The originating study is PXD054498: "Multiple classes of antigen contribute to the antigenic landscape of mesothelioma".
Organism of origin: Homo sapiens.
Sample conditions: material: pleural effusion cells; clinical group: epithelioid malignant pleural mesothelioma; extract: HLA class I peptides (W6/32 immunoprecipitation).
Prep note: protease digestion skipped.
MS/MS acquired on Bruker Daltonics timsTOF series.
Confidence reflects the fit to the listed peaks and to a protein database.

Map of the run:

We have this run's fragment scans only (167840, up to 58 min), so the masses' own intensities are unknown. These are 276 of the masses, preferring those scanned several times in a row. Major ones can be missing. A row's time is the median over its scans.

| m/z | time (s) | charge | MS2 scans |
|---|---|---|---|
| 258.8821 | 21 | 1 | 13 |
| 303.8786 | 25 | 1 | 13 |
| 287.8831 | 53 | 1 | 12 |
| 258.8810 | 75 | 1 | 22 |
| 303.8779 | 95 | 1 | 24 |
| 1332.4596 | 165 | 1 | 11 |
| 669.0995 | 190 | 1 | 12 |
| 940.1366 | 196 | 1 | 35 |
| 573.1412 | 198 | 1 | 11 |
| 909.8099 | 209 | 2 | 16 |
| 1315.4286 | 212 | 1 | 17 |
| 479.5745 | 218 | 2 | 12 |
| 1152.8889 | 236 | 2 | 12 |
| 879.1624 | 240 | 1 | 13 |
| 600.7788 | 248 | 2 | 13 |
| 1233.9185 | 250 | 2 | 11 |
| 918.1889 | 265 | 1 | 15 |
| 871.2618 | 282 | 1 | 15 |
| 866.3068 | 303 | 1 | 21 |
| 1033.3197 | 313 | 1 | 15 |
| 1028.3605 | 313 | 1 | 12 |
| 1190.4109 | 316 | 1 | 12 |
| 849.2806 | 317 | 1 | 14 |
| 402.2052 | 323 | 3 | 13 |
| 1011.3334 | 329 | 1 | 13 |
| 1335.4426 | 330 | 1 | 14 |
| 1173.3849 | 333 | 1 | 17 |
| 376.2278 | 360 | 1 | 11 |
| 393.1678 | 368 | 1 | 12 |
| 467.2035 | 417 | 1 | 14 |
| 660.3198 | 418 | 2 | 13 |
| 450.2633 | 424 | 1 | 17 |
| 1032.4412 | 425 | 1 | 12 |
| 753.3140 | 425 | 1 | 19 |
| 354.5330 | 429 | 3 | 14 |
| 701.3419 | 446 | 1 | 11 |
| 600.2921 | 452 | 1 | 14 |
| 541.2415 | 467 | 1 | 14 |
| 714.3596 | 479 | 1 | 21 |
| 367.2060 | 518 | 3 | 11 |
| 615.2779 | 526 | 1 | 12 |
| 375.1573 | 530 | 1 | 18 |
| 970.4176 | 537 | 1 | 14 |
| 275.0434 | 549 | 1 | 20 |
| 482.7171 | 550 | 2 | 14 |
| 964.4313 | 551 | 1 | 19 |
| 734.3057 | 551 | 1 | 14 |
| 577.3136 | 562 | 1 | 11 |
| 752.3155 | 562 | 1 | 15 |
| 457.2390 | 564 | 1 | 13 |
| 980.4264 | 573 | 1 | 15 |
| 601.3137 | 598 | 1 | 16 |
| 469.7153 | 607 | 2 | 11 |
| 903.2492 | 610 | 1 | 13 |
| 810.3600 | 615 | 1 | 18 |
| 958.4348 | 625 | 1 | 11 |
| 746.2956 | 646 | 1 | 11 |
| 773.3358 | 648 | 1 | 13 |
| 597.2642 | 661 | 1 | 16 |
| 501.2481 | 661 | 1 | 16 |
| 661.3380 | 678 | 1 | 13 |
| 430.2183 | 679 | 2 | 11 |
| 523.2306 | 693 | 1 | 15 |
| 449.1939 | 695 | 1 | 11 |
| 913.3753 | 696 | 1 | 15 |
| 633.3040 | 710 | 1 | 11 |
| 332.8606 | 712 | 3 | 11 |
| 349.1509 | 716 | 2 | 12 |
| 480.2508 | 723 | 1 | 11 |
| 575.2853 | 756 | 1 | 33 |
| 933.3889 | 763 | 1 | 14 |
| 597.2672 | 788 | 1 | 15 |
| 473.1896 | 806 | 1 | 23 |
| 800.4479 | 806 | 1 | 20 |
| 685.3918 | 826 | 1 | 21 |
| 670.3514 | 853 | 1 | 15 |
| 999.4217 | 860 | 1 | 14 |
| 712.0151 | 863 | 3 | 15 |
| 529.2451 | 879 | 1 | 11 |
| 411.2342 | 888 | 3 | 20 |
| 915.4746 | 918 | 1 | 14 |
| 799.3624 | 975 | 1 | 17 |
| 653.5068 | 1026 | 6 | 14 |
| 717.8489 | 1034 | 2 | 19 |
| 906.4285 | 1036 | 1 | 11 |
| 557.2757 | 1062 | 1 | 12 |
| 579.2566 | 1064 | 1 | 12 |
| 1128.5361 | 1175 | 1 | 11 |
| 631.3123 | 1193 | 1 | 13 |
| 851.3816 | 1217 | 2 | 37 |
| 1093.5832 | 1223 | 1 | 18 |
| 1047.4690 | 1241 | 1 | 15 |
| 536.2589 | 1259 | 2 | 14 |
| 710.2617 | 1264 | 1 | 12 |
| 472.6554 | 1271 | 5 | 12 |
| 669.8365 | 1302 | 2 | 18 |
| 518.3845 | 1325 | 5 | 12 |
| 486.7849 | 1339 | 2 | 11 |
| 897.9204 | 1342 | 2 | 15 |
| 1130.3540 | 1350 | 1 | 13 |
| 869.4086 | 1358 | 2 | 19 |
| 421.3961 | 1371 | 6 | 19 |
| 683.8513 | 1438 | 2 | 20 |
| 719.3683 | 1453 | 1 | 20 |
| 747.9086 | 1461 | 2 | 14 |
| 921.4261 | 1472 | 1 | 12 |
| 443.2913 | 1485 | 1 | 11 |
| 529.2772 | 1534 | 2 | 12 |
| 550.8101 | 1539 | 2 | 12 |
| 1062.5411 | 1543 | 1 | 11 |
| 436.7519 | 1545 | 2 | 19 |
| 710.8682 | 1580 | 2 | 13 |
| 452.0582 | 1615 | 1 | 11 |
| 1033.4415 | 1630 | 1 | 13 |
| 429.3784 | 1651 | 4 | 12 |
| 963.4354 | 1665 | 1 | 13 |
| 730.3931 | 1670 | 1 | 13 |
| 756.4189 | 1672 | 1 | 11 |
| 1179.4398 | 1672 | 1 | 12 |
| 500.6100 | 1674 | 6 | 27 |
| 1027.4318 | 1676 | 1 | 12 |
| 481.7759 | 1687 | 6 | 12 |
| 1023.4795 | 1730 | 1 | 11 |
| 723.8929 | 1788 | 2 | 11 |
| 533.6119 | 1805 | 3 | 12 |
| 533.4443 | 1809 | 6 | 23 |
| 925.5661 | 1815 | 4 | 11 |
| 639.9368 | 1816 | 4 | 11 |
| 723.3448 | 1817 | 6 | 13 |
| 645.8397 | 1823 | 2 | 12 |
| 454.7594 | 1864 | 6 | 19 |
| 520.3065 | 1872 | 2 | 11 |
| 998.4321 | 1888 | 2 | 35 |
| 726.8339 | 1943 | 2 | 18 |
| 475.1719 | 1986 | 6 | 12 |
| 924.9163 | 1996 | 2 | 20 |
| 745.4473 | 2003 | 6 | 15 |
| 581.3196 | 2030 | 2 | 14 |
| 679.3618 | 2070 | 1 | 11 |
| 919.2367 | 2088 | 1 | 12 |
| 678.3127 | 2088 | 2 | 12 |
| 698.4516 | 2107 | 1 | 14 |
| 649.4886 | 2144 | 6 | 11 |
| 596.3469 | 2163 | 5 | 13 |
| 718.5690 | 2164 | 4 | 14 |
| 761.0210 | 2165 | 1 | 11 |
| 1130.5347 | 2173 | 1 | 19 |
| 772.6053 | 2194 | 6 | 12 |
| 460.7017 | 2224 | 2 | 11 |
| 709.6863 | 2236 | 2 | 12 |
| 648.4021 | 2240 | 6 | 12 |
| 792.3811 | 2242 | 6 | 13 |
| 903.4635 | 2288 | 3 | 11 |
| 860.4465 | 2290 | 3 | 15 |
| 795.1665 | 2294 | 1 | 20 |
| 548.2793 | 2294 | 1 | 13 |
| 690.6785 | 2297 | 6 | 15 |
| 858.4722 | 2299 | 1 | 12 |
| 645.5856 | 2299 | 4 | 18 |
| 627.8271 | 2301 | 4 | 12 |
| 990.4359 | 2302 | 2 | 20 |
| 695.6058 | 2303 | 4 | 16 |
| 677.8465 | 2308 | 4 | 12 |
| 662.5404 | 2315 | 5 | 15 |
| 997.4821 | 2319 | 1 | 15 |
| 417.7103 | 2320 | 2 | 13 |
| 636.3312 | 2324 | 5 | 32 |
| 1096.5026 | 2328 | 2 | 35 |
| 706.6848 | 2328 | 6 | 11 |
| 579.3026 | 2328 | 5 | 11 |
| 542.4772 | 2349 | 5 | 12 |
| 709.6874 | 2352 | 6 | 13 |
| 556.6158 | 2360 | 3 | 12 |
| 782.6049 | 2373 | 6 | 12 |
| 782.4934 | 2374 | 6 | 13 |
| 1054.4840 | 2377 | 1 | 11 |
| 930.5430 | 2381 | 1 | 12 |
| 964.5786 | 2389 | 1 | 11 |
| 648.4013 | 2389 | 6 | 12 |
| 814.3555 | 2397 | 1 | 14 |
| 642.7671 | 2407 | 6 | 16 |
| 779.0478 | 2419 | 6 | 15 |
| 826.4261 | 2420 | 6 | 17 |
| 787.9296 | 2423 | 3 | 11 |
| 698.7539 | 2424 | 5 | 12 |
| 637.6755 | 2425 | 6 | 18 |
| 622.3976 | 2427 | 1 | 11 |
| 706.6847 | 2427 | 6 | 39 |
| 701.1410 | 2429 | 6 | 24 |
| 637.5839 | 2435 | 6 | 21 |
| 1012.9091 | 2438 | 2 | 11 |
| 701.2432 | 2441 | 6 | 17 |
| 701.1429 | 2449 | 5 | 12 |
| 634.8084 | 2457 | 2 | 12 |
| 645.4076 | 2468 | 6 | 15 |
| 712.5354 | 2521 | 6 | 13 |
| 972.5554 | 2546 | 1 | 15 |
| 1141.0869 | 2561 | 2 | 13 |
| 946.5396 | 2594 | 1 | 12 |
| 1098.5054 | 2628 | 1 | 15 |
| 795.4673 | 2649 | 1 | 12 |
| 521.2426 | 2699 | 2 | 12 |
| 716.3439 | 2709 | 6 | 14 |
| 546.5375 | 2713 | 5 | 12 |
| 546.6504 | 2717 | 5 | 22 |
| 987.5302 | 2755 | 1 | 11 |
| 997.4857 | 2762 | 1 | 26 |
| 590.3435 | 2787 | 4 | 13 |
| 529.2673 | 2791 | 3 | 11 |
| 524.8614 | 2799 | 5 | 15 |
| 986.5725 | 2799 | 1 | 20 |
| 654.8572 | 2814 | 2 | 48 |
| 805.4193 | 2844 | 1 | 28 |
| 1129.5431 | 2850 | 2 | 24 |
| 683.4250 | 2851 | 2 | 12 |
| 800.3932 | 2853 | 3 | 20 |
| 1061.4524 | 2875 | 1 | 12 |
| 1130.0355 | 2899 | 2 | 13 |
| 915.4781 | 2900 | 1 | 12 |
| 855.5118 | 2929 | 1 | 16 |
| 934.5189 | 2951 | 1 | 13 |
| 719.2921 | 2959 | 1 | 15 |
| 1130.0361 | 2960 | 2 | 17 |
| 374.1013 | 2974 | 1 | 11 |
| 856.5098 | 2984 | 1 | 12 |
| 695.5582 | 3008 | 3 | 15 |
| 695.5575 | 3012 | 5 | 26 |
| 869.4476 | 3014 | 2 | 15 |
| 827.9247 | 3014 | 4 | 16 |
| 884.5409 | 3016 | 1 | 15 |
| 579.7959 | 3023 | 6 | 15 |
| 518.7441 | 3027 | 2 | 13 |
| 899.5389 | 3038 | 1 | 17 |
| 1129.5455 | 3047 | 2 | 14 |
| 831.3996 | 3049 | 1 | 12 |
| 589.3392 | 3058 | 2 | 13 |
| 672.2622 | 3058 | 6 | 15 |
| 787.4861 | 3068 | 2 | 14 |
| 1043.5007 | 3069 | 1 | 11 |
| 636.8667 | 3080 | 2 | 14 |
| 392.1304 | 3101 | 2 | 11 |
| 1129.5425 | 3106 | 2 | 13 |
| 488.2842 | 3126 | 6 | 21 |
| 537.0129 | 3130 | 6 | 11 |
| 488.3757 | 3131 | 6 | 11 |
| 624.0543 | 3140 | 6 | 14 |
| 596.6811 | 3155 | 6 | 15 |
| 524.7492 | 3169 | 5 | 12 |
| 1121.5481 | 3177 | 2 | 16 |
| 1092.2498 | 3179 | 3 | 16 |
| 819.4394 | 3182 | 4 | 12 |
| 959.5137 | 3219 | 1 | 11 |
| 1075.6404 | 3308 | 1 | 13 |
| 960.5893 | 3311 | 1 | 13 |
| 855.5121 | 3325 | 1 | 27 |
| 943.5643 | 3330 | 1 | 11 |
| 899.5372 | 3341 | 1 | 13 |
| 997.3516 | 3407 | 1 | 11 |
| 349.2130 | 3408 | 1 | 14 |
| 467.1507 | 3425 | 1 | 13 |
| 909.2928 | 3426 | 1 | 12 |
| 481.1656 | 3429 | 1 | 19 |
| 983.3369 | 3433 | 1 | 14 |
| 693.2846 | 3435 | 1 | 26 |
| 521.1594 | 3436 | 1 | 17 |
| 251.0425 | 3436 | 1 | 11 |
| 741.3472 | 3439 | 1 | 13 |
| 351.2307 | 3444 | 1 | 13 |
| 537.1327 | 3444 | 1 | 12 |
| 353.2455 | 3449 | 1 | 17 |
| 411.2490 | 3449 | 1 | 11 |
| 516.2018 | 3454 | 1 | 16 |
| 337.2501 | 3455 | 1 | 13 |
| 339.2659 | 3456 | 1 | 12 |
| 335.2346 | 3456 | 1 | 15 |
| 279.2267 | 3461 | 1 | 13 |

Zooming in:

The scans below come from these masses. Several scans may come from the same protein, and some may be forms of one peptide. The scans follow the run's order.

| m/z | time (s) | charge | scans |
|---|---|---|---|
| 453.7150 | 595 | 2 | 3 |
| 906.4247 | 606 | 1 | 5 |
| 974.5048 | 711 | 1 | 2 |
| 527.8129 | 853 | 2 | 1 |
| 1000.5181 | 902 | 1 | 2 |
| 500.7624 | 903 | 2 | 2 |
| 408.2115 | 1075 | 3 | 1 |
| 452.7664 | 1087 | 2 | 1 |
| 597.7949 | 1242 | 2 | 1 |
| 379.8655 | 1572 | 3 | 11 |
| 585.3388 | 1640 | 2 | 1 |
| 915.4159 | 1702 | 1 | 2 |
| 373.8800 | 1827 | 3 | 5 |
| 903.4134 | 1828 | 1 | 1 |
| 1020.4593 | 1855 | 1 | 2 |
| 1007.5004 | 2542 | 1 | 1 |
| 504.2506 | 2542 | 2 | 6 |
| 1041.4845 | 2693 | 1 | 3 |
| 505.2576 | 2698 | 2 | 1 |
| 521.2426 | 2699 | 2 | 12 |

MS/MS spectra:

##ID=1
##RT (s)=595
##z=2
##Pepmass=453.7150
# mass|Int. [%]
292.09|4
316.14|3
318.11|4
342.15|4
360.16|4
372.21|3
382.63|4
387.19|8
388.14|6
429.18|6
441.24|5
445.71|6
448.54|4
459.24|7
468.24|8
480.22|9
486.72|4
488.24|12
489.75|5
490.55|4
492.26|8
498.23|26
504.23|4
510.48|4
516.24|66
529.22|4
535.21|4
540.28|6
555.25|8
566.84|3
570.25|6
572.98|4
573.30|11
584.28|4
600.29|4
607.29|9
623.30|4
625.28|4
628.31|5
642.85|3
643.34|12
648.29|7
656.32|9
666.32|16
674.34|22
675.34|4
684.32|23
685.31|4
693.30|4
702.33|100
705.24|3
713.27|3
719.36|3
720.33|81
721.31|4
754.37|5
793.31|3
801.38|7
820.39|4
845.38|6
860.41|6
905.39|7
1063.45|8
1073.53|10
Assignments: 372.21 (b4); 441.24 (b5-H2O); 459.24 (b5); 535.21 (y5); 573.30 (b7); 674.34 (a8); 675.34 (a8 isotope); 684.32 (b8-H2O); 685.31 (b8-NH3); 702.33 (b8); 720.33 (y7); 801.38 (y8-H2O)
Possible identities: {"SVKGSGGEW": "very strong"}
From: Neuroblast differentiation-associated protein AHNAK (AHNAK, Q09666)

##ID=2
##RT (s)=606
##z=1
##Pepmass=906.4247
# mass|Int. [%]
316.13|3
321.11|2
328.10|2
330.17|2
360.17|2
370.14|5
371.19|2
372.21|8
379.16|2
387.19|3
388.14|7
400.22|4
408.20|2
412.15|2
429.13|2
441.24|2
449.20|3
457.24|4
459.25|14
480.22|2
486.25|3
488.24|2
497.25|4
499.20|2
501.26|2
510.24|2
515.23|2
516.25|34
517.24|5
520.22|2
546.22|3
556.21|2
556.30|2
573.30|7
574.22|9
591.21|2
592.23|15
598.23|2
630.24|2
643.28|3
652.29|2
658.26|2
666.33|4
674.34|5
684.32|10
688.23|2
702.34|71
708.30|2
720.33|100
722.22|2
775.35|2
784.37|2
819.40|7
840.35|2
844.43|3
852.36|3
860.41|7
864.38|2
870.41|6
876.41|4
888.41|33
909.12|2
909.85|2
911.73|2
Same neutral mass as scan 1, in a different charge state and at about the same time. The peaks in common include scan 1's b4, b5, b7, b8 and y7.
Assignments: 316.13 (y2-H2O); 330.17 (int. KGSG); 372.21 (b4); 441.24 (b5-H2O); 459.25 (b5); 573.30 (b7); 574.22 (y6-H2O); 592.23 (y6); 674.34 (a8); 684.32 (b8-H2O); 702.34 (b8); 720.33 (y7); 819.40 (y8); 888.41 (p-H2O)
Possible identities: {"SVKGSGGEW": "very strong"}
From: Neuroblast differentiation-associated protein AHNAK (AHNAK, Q09666)

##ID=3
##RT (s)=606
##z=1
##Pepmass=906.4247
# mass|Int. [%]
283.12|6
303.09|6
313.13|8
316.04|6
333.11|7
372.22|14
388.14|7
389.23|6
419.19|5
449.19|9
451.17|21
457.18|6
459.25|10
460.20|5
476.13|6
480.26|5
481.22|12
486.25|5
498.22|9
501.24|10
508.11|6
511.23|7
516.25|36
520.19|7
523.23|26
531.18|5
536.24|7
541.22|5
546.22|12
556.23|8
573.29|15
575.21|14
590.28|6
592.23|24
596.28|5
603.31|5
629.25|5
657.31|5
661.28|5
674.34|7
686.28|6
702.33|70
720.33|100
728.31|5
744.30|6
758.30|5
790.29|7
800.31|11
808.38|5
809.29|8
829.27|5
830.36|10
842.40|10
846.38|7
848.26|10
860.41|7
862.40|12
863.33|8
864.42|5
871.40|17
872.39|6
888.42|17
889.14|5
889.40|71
The same precursor as scan 2 and at about the same time. The peaks in common include that scan's b4, b5, b7, b8, y6 and y7.
Assignments: 372.22 (b4); 459.25 (b5); 573.29 (b7); 592.23 (y6); 674.34 (a8); 702.33 (b8); 720.33 (y7); 888.42 (p-H2O); 889.40 (p-NH3)
Possible identities: {"SVKGSGGEW": "very strong"}
From: Neuroblast differentiation-associated protein AHNAK (AHNAK, Q09666)

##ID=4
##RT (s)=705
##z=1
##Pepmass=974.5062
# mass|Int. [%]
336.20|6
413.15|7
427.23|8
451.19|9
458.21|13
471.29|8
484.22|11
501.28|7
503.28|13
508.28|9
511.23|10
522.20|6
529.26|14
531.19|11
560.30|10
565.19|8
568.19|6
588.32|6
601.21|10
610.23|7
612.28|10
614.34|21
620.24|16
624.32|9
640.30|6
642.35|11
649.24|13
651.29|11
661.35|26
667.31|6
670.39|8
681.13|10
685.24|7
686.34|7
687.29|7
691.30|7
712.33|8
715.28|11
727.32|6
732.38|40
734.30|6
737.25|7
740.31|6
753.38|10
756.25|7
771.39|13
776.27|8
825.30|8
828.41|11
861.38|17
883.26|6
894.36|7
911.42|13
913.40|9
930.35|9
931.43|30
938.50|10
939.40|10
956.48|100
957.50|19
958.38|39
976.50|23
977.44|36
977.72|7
Assignments: 503.28 (y5); 511.23 (b6-H2O); 529.26 (b6); 560.30 (y6); 624.32 (b7-H2O); 642.35 (b7); 661.35 (y7); 732.38 (y8); 753.38 (b8-H2O); 771.39 (b8); 828.41 (b9); 956.48 (p-H2O); 957.50 (p-NH3)
Possible identities: {"EIATGGLEGK": "very strong"}
From: Neuroblast differentiation-associated protein AHNAK (AHNAK, Q09666)

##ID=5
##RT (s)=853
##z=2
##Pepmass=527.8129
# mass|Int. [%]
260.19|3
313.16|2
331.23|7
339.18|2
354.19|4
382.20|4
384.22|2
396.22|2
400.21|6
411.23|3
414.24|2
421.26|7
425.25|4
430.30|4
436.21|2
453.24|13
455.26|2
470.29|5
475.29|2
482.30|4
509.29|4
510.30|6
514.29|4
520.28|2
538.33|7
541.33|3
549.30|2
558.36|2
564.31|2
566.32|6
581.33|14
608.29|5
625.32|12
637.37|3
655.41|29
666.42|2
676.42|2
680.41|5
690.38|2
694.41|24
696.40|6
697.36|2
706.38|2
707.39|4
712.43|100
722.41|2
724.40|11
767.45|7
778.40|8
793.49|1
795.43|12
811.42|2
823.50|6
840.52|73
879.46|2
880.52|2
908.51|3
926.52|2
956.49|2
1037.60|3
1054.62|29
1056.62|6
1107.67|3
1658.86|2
Assignments: 260.19 (y2); 313.16 (b6²⁺); 331.23 (y3); 354.19 (b7-NH3²⁺); 382.20 (b4-H2O); 396.22 (int. PQVA); 400.21 (b4); 411.23 (int. KGPQ); 430.30 (y4); 470.29 (y9²⁺); 541.33 (y5-NH3); 558.36 (y5); 608.29 (b6-NH3); 625.32 (b6); 655.41 (y6); 696.40 (a7); 706.38 (b7-H2O); 712.43 (y7); 724.40 (b7); 778.40 (b8-NH3); 795.43 (b8); 823.50 (y8-NH3); 840.52 (y8); 880.52 (a9); 908.51 (b9); 1054.62 (p)
Possible identities: {"DVKGPQVALK": "very strong"}
From: Neuroblast differentiation-associated protein AHNAK (AHNAK, Q09666)

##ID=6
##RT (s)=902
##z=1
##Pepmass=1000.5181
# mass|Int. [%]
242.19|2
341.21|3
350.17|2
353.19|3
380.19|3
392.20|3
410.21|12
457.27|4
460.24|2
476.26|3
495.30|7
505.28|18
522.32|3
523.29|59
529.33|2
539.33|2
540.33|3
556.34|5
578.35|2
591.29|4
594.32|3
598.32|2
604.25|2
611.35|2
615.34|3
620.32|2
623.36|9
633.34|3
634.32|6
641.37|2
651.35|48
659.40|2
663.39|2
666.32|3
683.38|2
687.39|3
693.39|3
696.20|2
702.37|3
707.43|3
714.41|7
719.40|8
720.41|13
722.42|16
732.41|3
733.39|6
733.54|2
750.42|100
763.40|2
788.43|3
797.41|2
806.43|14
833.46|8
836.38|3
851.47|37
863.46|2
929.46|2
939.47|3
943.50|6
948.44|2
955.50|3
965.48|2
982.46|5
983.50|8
Assignments: 242.19 (int. KL); 341.21 (int. LQV); 350.17 (y3); 353.19 (int. HSK); 392.20 (b4-H2O); 410.21 (b4); 457.27 (int. SKLQ); 495.30 (a5); 505.28 (b5-H2O); 523.29 (b5); 623.36 (a6); 633.34 (b6-H2O); 634.32 (b6-NH3); 651.35 (b6); 719.40 (y6); 722.42 (a7); 732.41 (b7-H2O); 733.39 (b7-NH3); 750.42 (b7); 788.43 (y7-H2O); 806.43 (y7); 833.46 (b8-H2O); 851.47 (b8); 943.50 (y8); 983.50 (p-NH3)
Possible identities: {"GHSKLQVTM": "very strong"}
From: Neuroblast differentiation-associated protein AHNAK (AHNAK, Q09666)

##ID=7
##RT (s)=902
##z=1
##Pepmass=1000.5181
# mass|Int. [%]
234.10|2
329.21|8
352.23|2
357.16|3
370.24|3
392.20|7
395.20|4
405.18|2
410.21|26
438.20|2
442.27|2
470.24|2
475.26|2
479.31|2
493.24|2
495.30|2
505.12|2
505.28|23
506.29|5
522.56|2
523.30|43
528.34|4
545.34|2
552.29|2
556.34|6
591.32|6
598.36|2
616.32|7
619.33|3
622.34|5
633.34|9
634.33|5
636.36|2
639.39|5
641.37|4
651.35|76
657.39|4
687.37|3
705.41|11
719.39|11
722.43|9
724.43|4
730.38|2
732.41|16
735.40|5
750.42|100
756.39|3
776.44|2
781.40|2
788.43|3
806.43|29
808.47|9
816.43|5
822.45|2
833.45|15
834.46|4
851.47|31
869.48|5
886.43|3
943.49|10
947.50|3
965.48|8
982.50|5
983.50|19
Same precursor as scan 6 and at about the same time. The peaks in common include that scan's b4, b5, b6, b7, b8, y6, y7 and y8.
Assignments: 329.21 (int. SKL); 370.24 (int. KLQ); 392.20 (b4-H2O); 410.21 (b4); 442.27 (int. LQVT); 495.30 (a5); 505.28 (b5-H2O); 523.30 (b5); 591.32 (y5); 633.34 (b6-H2O); 634.33 (b6-NH3); 651.35 (b6); 719.39 (y6); 722.43 (a7); 732.41 (b7-H2O); 750.42 (b7); 788.43 (y7-H2O); 806.43 (y7); 833.45 (b8-H2O); 834.46 (b8-H2O isotope); 851.47 (b8); 943.49 (y8); 982.50 (p-H2O); 983.50 (p-NH3)
Possible identities: {"GHSKLQVTM": "very strong"}
From: Neuroblast differentiation-associated protein AHNAK (AHNAK, Q09666)

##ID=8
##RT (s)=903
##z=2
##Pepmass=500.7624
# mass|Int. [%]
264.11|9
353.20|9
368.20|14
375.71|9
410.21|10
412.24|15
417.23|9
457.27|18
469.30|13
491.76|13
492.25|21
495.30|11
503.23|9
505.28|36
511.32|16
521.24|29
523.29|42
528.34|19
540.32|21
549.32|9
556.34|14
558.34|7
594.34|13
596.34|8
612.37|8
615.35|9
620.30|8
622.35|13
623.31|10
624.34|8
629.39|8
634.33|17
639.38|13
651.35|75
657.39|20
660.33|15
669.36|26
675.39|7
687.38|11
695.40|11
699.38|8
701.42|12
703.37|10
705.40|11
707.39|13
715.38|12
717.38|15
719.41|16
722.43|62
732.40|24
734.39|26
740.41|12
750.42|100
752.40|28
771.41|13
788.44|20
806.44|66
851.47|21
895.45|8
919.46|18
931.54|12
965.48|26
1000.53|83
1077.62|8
Same neutral mass as scan 6, in a different charge state and at about the same time. The peaks in common include scan 6's b4, b6, b7, b8, y6 and y7.
Assignments: 264.11 (b3-H2O); 375.71 (b7²⁺); 410.21 (b4); 457.27 (int. SKLQ); 469.30 (int. KLQV); 491.76 (p-H2O²⁺); 492.25 (p-NH3²⁺); 505.28 (b5-H2O); 634.33 (b6-NH3); 651.35 (b6); 719.41 (y6); 722.43 (a7); 750.42 (b7); 806.44 (y7); 851.47 (b8)
Possible identities: {"GHSKLQVTM": "very strong"}
From: Neuroblast differentiation-associated protein AHNAK (AHNAK, Q09666)

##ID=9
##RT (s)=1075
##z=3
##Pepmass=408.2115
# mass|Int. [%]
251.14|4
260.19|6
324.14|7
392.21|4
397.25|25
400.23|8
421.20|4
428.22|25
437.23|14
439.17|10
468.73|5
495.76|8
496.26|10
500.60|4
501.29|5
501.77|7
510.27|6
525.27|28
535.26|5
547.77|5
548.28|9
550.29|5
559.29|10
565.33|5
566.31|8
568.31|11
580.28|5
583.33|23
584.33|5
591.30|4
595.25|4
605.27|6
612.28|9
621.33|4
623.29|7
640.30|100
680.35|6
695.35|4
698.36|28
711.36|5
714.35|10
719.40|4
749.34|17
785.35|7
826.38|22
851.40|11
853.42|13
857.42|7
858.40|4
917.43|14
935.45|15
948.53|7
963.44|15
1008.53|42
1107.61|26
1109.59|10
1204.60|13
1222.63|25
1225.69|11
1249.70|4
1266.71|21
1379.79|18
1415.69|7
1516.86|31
Assignments: 260.19 (y2); 324.14 (int. WH); 397.25 (y3); 400.23 (a4); 428.22 (b4); 437.23 (int. WHL); 439.17 (int. DWH); 495.76 (y8-H2O²⁺); 496.26 (y8-NH3²⁺); 525.27 (b5); 566.31 (y4-NH3); 583.33 (y4); 584.33 (y4 isotope); 640.30 (b6); 680.35 (y5-H2O); 698.36 (y5); 826.38 (b7); 935.45 (a8); 963.44 (b8); 1008.53 (y8); 1107.61 (y9); 1222.63 (p)
Possible identities: {"DVRGPDWHLK": "very strong"}
From: Neuroblast differentiation-associated protein AHNAK (AHNAK, Q09666)

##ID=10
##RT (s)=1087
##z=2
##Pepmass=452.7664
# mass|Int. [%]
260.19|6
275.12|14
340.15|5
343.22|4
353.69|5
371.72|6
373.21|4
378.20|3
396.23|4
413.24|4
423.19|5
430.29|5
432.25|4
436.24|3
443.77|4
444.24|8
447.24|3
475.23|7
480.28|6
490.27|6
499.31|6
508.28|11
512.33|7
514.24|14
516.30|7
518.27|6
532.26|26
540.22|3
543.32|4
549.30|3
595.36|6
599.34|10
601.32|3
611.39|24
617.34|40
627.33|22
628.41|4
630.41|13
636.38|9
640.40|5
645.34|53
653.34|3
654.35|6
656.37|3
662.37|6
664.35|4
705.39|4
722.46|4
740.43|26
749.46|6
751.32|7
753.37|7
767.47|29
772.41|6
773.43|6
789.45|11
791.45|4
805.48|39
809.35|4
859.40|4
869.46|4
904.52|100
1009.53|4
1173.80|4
Assignments: 260.19 (y2); 275.12 (b2); 378.20 (b7-H2O²⁺); 430.29 (y4); 443.77 (p-H2O²⁺); 444.24 (p-NH3²⁺); 447.24 (a4); 475.23 (b4); 512.33 (y5-NH3); 514.24 (b5-H2O); 532.26 (b5); 617.34 (a6); 627.33 (b6-H2O); 630.41 (y6); 645.34 (b6); 749.46 (y7-H2O); 767.47 (y7); 773.43 (b7); 904.52 (p)
Possible identities: {"HHTVGLKL": "very strong"}
From: Neuroblast differentiation-associated protein AHNAK (AHNAK, Q09666)

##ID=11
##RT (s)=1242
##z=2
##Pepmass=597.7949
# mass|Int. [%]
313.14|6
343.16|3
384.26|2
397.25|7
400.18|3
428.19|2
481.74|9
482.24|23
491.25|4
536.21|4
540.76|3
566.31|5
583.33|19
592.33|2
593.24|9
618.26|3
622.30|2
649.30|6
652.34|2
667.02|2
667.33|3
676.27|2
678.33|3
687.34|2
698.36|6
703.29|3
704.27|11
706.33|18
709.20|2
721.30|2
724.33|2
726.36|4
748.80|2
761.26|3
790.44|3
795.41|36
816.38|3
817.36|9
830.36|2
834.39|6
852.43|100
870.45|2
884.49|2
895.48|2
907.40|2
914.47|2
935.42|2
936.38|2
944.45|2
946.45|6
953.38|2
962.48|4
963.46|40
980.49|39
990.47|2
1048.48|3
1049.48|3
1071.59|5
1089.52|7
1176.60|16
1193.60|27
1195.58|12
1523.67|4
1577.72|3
Assignments: 343.16 (b3); 397.25 (y3); 400.18 (b4); 481.74 (y8-H2O²⁺); 482.24 (y8-NH3²⁺); 536.21 (int. PDWH); 566.31 (y4-NH3); 583.33 (y4); 649.30 (int. PDWHL); 698.36 (y5); 795.41 (y6); 852.43 (y7); 962.48 (y8-H2O); 963.46 (y8-NH3); 980.49 (y8); 1048.48 (b9); 1049.48 (b9 isotope)
Possible identities: {"DVQGPDWHLK": "very strong"}
From: Neuroblast differentiation-associated protein AHNAK (AHNAK, Q09666)

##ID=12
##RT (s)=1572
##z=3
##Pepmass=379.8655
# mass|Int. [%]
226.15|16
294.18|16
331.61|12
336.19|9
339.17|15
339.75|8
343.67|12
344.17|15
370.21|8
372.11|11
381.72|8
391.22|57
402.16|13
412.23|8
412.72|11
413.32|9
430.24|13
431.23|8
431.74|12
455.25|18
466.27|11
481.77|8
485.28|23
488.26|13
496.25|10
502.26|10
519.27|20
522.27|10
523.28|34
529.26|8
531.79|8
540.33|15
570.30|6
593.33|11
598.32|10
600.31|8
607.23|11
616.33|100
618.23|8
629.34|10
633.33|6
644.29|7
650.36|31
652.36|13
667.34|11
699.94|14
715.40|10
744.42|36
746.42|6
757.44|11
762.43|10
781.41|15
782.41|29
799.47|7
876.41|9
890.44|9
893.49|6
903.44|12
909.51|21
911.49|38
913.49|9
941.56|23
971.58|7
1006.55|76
Assignments: 294.18 (y2); 336.19 (y8³⁺); 339.17 (b3-H2O); 391.22 (y3); 455.25 (y7²⁺); 485.28 (int. PKMK); 519.27 (int. KMKM); 522.27 (y4); 598.32 (b5-H2O); 616.33 (b5); 633.33 (y5-NH3); 650.36 (y5); 781.41 (y6); 909.51 (y7); 1006.55 (y8)
Possible identities: {"MPKMKMPKF": "very strong"}
From: Neuroblast differentiation-associated protein AHNAK (AHNAK, Q09666)

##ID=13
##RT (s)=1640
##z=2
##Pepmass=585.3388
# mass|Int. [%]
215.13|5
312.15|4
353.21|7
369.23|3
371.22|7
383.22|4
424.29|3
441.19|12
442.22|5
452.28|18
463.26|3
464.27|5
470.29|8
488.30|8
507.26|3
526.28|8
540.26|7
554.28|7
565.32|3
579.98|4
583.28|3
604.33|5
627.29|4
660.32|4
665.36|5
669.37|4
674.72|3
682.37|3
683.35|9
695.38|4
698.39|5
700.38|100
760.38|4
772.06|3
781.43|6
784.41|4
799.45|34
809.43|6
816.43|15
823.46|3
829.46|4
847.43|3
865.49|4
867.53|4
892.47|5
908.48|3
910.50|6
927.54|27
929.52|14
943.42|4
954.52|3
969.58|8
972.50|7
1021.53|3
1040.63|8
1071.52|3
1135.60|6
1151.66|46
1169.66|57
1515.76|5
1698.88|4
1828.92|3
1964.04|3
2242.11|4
Assignments: 215.13 (a2); 312.15 (int. VPD); 353.21 (b3-H2O); 371.22 (b3); 441.19 (int. PDVE); 452.28 (b4-H2O); 464.27 (y8²⁺); 470.29 (b4); 488.30 (y4); 554.28 (int. PDVEL); 665.36 (b6-NH3); 682.37 (b6); 683.35 (y6-NH3); 700.38 (y6); 781.43 (b7); 799.45 (y7); 892.47 (b8-H2O); 910.50 (b8); 927.54 (y8); 1040.63 (y9); 1169.66 (p)
Possible identities: {"EIKVPDVELK": "very strong"}
From: Neuroblast differentiation-associated protein AHNAK (AHNAK, Q09666)

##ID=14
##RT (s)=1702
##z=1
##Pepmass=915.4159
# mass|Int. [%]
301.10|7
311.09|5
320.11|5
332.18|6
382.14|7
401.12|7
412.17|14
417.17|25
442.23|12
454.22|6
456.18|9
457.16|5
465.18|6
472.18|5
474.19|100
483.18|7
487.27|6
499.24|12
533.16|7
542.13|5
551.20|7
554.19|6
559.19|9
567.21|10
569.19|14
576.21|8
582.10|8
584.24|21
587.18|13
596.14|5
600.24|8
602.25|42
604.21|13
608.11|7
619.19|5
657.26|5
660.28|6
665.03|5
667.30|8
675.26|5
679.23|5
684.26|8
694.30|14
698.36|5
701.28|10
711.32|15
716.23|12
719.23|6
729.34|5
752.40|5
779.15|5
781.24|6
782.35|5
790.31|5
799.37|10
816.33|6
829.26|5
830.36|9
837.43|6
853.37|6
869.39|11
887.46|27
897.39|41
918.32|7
Assignments: 320.11 (y2); 417.17 (y3); 442.23 (b4); 456.18 (y4-H2O); 474.19 (y4); 499.24 (b5); 584.24 (y5-H2O); 602.25 (y5); 694.30 (b7-NH3); 711.32 (b7); 816.33 (y7); 897.39 (p-H2O)
Possible identities: {"VDVQGPDW": "very strong"}
From: Neuroblast differentiation-associated protein AHNAK (AHNAK, Q09666)

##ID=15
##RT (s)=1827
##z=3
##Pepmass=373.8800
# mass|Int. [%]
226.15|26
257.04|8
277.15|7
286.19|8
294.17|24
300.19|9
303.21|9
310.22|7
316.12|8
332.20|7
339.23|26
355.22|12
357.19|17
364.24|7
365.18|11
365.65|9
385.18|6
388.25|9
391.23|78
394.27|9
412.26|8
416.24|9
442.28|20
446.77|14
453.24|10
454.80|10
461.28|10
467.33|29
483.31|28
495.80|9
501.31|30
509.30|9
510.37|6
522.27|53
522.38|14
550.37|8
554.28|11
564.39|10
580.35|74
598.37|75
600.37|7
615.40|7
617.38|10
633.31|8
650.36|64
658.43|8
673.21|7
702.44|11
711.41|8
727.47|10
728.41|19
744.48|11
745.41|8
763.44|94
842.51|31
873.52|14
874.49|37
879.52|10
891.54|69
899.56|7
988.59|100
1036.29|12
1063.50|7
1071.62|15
Assignments: 226.15 (int. PK); 277.15 (y2-NH3); 294.17 (y2); 339.23 (int. PKI); 357.19 (b3); 391.23 (y3); 453.24 (b4-NH3); 467.33 (int. PKIK); 501.31 (int. KIKM); 522.27 (y4); 580.35 (b5-H2O); 598.37 (b5); 650.36 (y5); 711.41 (b6-H2O); 763.44 (y6); 874.49 (y7-NH3); 891.54 (y7); 988.59 (y8)
Possible identities: {"MPKIKMPKF": "very strong"}
From: Neuroblast differentiation-associated protein AHNAK (AHNAK, Q09666)

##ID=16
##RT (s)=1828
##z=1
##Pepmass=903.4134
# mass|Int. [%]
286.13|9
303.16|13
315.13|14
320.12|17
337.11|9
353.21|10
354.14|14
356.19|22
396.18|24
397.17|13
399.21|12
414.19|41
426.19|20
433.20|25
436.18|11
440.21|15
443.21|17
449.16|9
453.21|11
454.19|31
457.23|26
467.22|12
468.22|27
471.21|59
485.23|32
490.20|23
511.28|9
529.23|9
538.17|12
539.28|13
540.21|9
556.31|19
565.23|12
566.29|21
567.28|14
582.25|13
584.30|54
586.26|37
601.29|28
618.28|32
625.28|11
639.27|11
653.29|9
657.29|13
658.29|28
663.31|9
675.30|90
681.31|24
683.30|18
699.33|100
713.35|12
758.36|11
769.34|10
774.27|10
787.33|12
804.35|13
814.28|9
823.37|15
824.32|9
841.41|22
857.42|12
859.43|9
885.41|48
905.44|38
Assignments: 286.13 (b3); 315.13 (int. EGQ); 320.12 (y2); 356.19 (int. GQGL); 396.18 (b4-H2O); 397.17 (b4-NH3); 414.19 (b4); 433.20 (y3); 443.21 (a5); 453.21 (b5-H2O); 454.19 (b5-NH3); 471.21 (b5); 490.20 (y4); 566.29 (b6-H2O); 567.28 (b6-NH3); 584.30 (b6); 618.28 (y5); 657.29 (y6-H2O); 658.29 (y6-NH3); 675.30 (y6); 681.31 (b7-H2O); 699.33 (b7); 787.33 (y7-NH3); 804.35 (y7); 885.41 (p-H2O)
Possible identities: {"VEGQGLDW": "very strong"}
From: Neuroblast differentiation-associated protein AHNAK (AHNAK, Q09666)

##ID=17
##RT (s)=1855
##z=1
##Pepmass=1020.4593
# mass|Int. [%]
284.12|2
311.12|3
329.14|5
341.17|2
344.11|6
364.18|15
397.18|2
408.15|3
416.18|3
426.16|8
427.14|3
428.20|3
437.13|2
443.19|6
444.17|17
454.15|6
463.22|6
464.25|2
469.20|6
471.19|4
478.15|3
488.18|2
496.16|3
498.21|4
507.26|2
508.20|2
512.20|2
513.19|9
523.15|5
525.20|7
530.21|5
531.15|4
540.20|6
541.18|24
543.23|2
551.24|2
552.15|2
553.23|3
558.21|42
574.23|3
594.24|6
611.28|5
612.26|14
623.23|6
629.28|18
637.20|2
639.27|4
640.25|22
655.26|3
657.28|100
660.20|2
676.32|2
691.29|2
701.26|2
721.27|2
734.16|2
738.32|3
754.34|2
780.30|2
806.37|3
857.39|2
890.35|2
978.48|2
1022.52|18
Assignments: 329.14 (b3); 344.11 (int. NDN); 364.18 (y3); 426.16 (b4-H2O); 427.14 (b4-NH3); 443.19 (int. VNDN); 444.17 (b4); 530.21 (a5); 540.20 (b5-H2O); 541.18 (b5-NH3); 558.21 (b5); 629.28 (a6); 639.27 (b6-H2O); 640.25 (b6-NH3); 657.28 (b6); 754.34 (b7); 806.37 (y7)
Possible identities: {"DVNDNVPTF": "very strong"}
From: Protocadherin Fat 4 (FAT4, Q6V0I7) (or a close relative)

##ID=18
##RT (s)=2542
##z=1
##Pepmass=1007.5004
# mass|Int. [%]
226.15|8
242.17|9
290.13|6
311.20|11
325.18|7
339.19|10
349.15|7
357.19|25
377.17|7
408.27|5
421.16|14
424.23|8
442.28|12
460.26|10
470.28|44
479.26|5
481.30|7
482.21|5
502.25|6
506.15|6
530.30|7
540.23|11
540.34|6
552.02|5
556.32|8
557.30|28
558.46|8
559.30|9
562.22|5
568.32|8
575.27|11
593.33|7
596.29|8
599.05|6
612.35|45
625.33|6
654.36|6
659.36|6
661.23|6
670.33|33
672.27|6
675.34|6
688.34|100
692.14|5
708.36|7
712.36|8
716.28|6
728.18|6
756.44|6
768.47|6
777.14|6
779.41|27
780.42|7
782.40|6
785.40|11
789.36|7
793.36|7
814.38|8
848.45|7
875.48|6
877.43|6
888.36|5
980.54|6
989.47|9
Assignments: 357.19 (b3); 442.28 (a4); 460.26 (int. KISM); 470.28 (b4); 557.30 (b5); 654.36 (int. PKISMP); 670.33 (b6-H2O); 688.34 (b6); 779.41 (y7); 780.42 (y7 isotope); 785.40 (b7); 989.47 (p-H2O)
Possible identities: {"MPKISMPGF": "very strong"}
From: Neuroblast differentiation-associated protein AHNAK (AHNAK, Q09666)

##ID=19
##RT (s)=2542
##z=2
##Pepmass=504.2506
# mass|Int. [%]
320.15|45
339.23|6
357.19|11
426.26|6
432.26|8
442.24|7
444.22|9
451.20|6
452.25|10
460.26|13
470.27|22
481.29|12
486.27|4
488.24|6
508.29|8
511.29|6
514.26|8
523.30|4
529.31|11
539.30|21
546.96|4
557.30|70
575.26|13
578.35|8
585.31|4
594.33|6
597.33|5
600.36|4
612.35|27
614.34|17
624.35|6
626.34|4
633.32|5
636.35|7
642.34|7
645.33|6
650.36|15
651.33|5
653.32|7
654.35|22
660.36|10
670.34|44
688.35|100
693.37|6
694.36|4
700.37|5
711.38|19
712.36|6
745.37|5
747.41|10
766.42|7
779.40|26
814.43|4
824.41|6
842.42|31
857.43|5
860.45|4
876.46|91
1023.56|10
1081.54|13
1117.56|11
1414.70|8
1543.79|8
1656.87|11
Same neutral mass as scan 18, at another charge and at about the same time. Recurring here: that scan's b3, b4, b5, b6 and y7.
Assignments: 320.15 (y3); 339.23 (int. PKI); 357.19 (b3); 451.20 (y4); 452.25 (b4-H2O); 460.26 (int. KISM); 470.27 (b4); 529.31 (a5); 539.30 (b5-H2O); 557.30 (b5); 633.32 (y6-H2O); 651.33 (y6); 654.35 (int. PKISMP); 660.36 (a6); 670.34 (b6-H2O); 688.35 (b6); 779.40 (y7); 814.43 (a8); 824.41 (b8-H2O); 842.42 (b8); 876.46 (y8)
Possible identities: {"MPKISMPGF": "very strong"}
From: Neuroblast differentiation-associated protein AHNAK (AHNAK, Q09666)

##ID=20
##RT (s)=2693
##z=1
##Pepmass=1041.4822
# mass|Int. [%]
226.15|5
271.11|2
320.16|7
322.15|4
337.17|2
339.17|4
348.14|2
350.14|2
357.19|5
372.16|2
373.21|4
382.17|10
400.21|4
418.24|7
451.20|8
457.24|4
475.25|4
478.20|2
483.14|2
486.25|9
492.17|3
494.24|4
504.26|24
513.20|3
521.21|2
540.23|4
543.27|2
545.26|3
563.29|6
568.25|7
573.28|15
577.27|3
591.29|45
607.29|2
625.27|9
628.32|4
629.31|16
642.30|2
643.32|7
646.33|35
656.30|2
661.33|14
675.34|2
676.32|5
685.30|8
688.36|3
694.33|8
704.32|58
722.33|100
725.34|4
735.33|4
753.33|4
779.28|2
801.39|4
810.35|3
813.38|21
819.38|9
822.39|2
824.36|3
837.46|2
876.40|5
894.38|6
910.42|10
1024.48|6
Assignments: 226.15 (int. PK); 320.16 (y3); 357.19 (b3); 451.20 (y4); 486.25 (b4-H2O); 494.24 (int. KFSM); 504.26 (b4); 563.29 (a5); 573.28 (b5-H2O); 591.29 (b5); 685.30 (y6); 694.33 (a6); 704.32 (b6-H2O); 722.33 (b6); 813.38 (y7); 819.38 (b7); 876.40 (b8); 910.42 (y8)
Possible identities: {"MPKFSMPGF": "very strong"}
From: Neuroblast differentiation-associated protein AHNAK (AHNAK, Q09666)

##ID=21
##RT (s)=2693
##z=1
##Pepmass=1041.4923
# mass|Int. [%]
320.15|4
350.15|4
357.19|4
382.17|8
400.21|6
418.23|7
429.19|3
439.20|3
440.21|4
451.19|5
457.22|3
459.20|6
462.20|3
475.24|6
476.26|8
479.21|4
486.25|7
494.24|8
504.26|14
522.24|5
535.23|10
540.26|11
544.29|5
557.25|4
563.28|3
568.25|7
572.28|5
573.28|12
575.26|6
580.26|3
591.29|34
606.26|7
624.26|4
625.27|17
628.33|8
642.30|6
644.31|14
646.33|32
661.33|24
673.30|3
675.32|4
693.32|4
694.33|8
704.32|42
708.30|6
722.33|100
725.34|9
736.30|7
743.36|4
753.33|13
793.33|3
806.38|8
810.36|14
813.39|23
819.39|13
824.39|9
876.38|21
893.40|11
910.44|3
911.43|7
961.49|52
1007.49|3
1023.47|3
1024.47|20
Same precursor as scan 20 and at about the same time. Shared peaks include that scan's b4, b5, b6, b7, b8, y3, y4 and y7.
Assignments: 320.15 (y3); 357.19 (b3); 451.19 (y4); 476.26 (a4); 486.25 (b4-H2O); 494.24 (int. KFSM); 504.26 (b4); 573.28 (b5-H2O); 591.29 (b5); 694.33 (a6); 704.32 (b6-H2O); 722.33 (b6); 813.39 (y7); 819.39 (b7); 876.38 (b8); 893.40 (y8-NH3); 910.44 (y8); 1023.47 (p-H2O); 1024.47 (p-NH3)
Possible identities: {"MPKFSMPGF": "very strong"}
From: Neuroblast differentiation-associated protein AHNAK (AHNAK, Q09666)

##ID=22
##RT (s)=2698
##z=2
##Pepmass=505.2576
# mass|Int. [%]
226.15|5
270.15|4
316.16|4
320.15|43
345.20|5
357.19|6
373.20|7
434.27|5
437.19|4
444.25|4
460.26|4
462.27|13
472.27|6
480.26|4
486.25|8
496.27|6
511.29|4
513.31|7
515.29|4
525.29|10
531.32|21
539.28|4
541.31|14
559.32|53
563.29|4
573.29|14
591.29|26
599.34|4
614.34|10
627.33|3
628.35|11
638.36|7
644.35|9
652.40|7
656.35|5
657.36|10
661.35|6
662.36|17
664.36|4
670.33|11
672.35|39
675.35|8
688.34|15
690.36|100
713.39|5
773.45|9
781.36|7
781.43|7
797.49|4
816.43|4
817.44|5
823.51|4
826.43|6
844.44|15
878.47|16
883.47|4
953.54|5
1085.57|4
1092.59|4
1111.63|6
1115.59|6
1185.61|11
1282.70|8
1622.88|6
Assignments: 226.15 (int. PK); 320.15 (y3); 357.19 (b3); 460.26 (int. PKFS); 462.27 (int. KFSV); 486.25 (b4-H2O); 496.27 (p-H2O²⁺); 559.32 (int. PKFSV); 563.29 (a5); 573.29 (b5-H2O); 591.29 (b5); 662.36 (a6); 672.35 (b6-H2O); 690.36 (b6); 781.43 (y7); 816.43 (a8); 826.43 (b8-H2O); 844.44 (b8); 878.47 (y8)
Possible identities: {"MPKFSVPGF": "very strong"}
From: Neuroblast differentiation-associated protein AHNAK (AHNAK, Q09666)

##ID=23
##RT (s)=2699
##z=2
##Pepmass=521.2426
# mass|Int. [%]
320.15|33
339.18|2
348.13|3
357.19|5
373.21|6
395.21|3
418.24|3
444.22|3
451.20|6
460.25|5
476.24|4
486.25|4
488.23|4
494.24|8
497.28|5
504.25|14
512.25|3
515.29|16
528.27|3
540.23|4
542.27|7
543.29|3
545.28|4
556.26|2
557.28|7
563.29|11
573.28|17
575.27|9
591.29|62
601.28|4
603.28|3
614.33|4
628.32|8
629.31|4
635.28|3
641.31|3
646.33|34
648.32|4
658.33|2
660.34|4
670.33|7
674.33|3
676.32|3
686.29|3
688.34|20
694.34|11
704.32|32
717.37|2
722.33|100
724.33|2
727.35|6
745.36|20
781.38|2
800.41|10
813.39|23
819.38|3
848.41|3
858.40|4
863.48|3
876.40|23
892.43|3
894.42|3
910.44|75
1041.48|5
The same neutral mass as scan 20, at another charge and at about the same time. Shared peaks include scan 20's b4, b5, b6, b7, b8, y3, y4 and y7.
Assignments: 320.15 (y3); 339.18 (b3-H2O); 357.19 (b3); 451.20 (y4); 460.25 (int. PKFS); 486.25 (b4-H2O); 494.24 (int. KFSM); 504.25 (b4); 563.29 (a5); 573.28 (b5-H2O); 591.29 (b5); 688.34 (int. PKFSMP); 694.34 (a6); 704.32 (b6-H2O); 722.33 (b6); 813.39 (y7); 819.38 (b7); 848.41 (a8); 858.40 (b8-H2O); 876.40 (b8); 892.43 (y8-H2O); 910.44 (y8); 1041.48 (p)
Possible identities: {"MPKFSMPGF": "very strong"}
From: Neuroblast differentiation-associated protein AHNAK (AHNAK, Q09666)

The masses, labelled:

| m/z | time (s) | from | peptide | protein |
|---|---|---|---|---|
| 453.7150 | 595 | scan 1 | SVKGSGGEW | AHNAK |
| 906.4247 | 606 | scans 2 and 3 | SVKGSGGEW | AHNAK |
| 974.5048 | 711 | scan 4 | EIATGGLEGK | AHNAK |
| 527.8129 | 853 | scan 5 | DVKGPQVALK | AHNAK |
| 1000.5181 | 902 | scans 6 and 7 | GHSKLQVTM | AHNAK |
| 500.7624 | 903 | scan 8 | GHSKLQVTM | AHNAK |
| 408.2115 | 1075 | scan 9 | DVRGPDWHLK | AHNAK |
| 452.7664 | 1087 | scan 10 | HHTVGLKL | AHNAK |
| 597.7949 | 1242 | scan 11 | DVQGPDWHLK | AHNAK |
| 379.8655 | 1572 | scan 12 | MPKMKMPKF | AHNAK |
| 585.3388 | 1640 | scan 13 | EIKVPDVELK | AHNAK |
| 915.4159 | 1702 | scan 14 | VDVQGPDW | AHNAK |
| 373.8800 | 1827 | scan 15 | MPKIKMPKF | AHNAK |
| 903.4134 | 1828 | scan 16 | VEGQGLDW | AHNAK |
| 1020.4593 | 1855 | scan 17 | DVNDNVPTF | FAT4 (or a close relative) |
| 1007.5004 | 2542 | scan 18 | MPKISMPGF | AHNAK |
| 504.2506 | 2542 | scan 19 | MPKISMPGF | AHNAK |
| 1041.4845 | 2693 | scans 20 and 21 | MPKFSMPGF | AHNAK |
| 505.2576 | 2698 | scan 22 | MPKFSVPGF | AHNAK |
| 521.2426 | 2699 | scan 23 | MPKFSMPGF | AHNAK |

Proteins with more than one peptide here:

- Scans 1, 2, 3, 4, 5, 6, 7, 8, 9, 10, 11, 12, 13, 14, 15, 16, 18, 19, 20, 21, 22 and 23: 15 peptides of Neuroblast differentiation-associated protein AHNAK (AHNAK, Q09666). These scans cover residues 79-86, 240-248, 473-482, 528-537, 749-762, 846-855, 882-890, 998-1006, 1115-1122, 2771-2779, 3139-3149, 3922-3931 and 5589-5597 of its 5890 residues.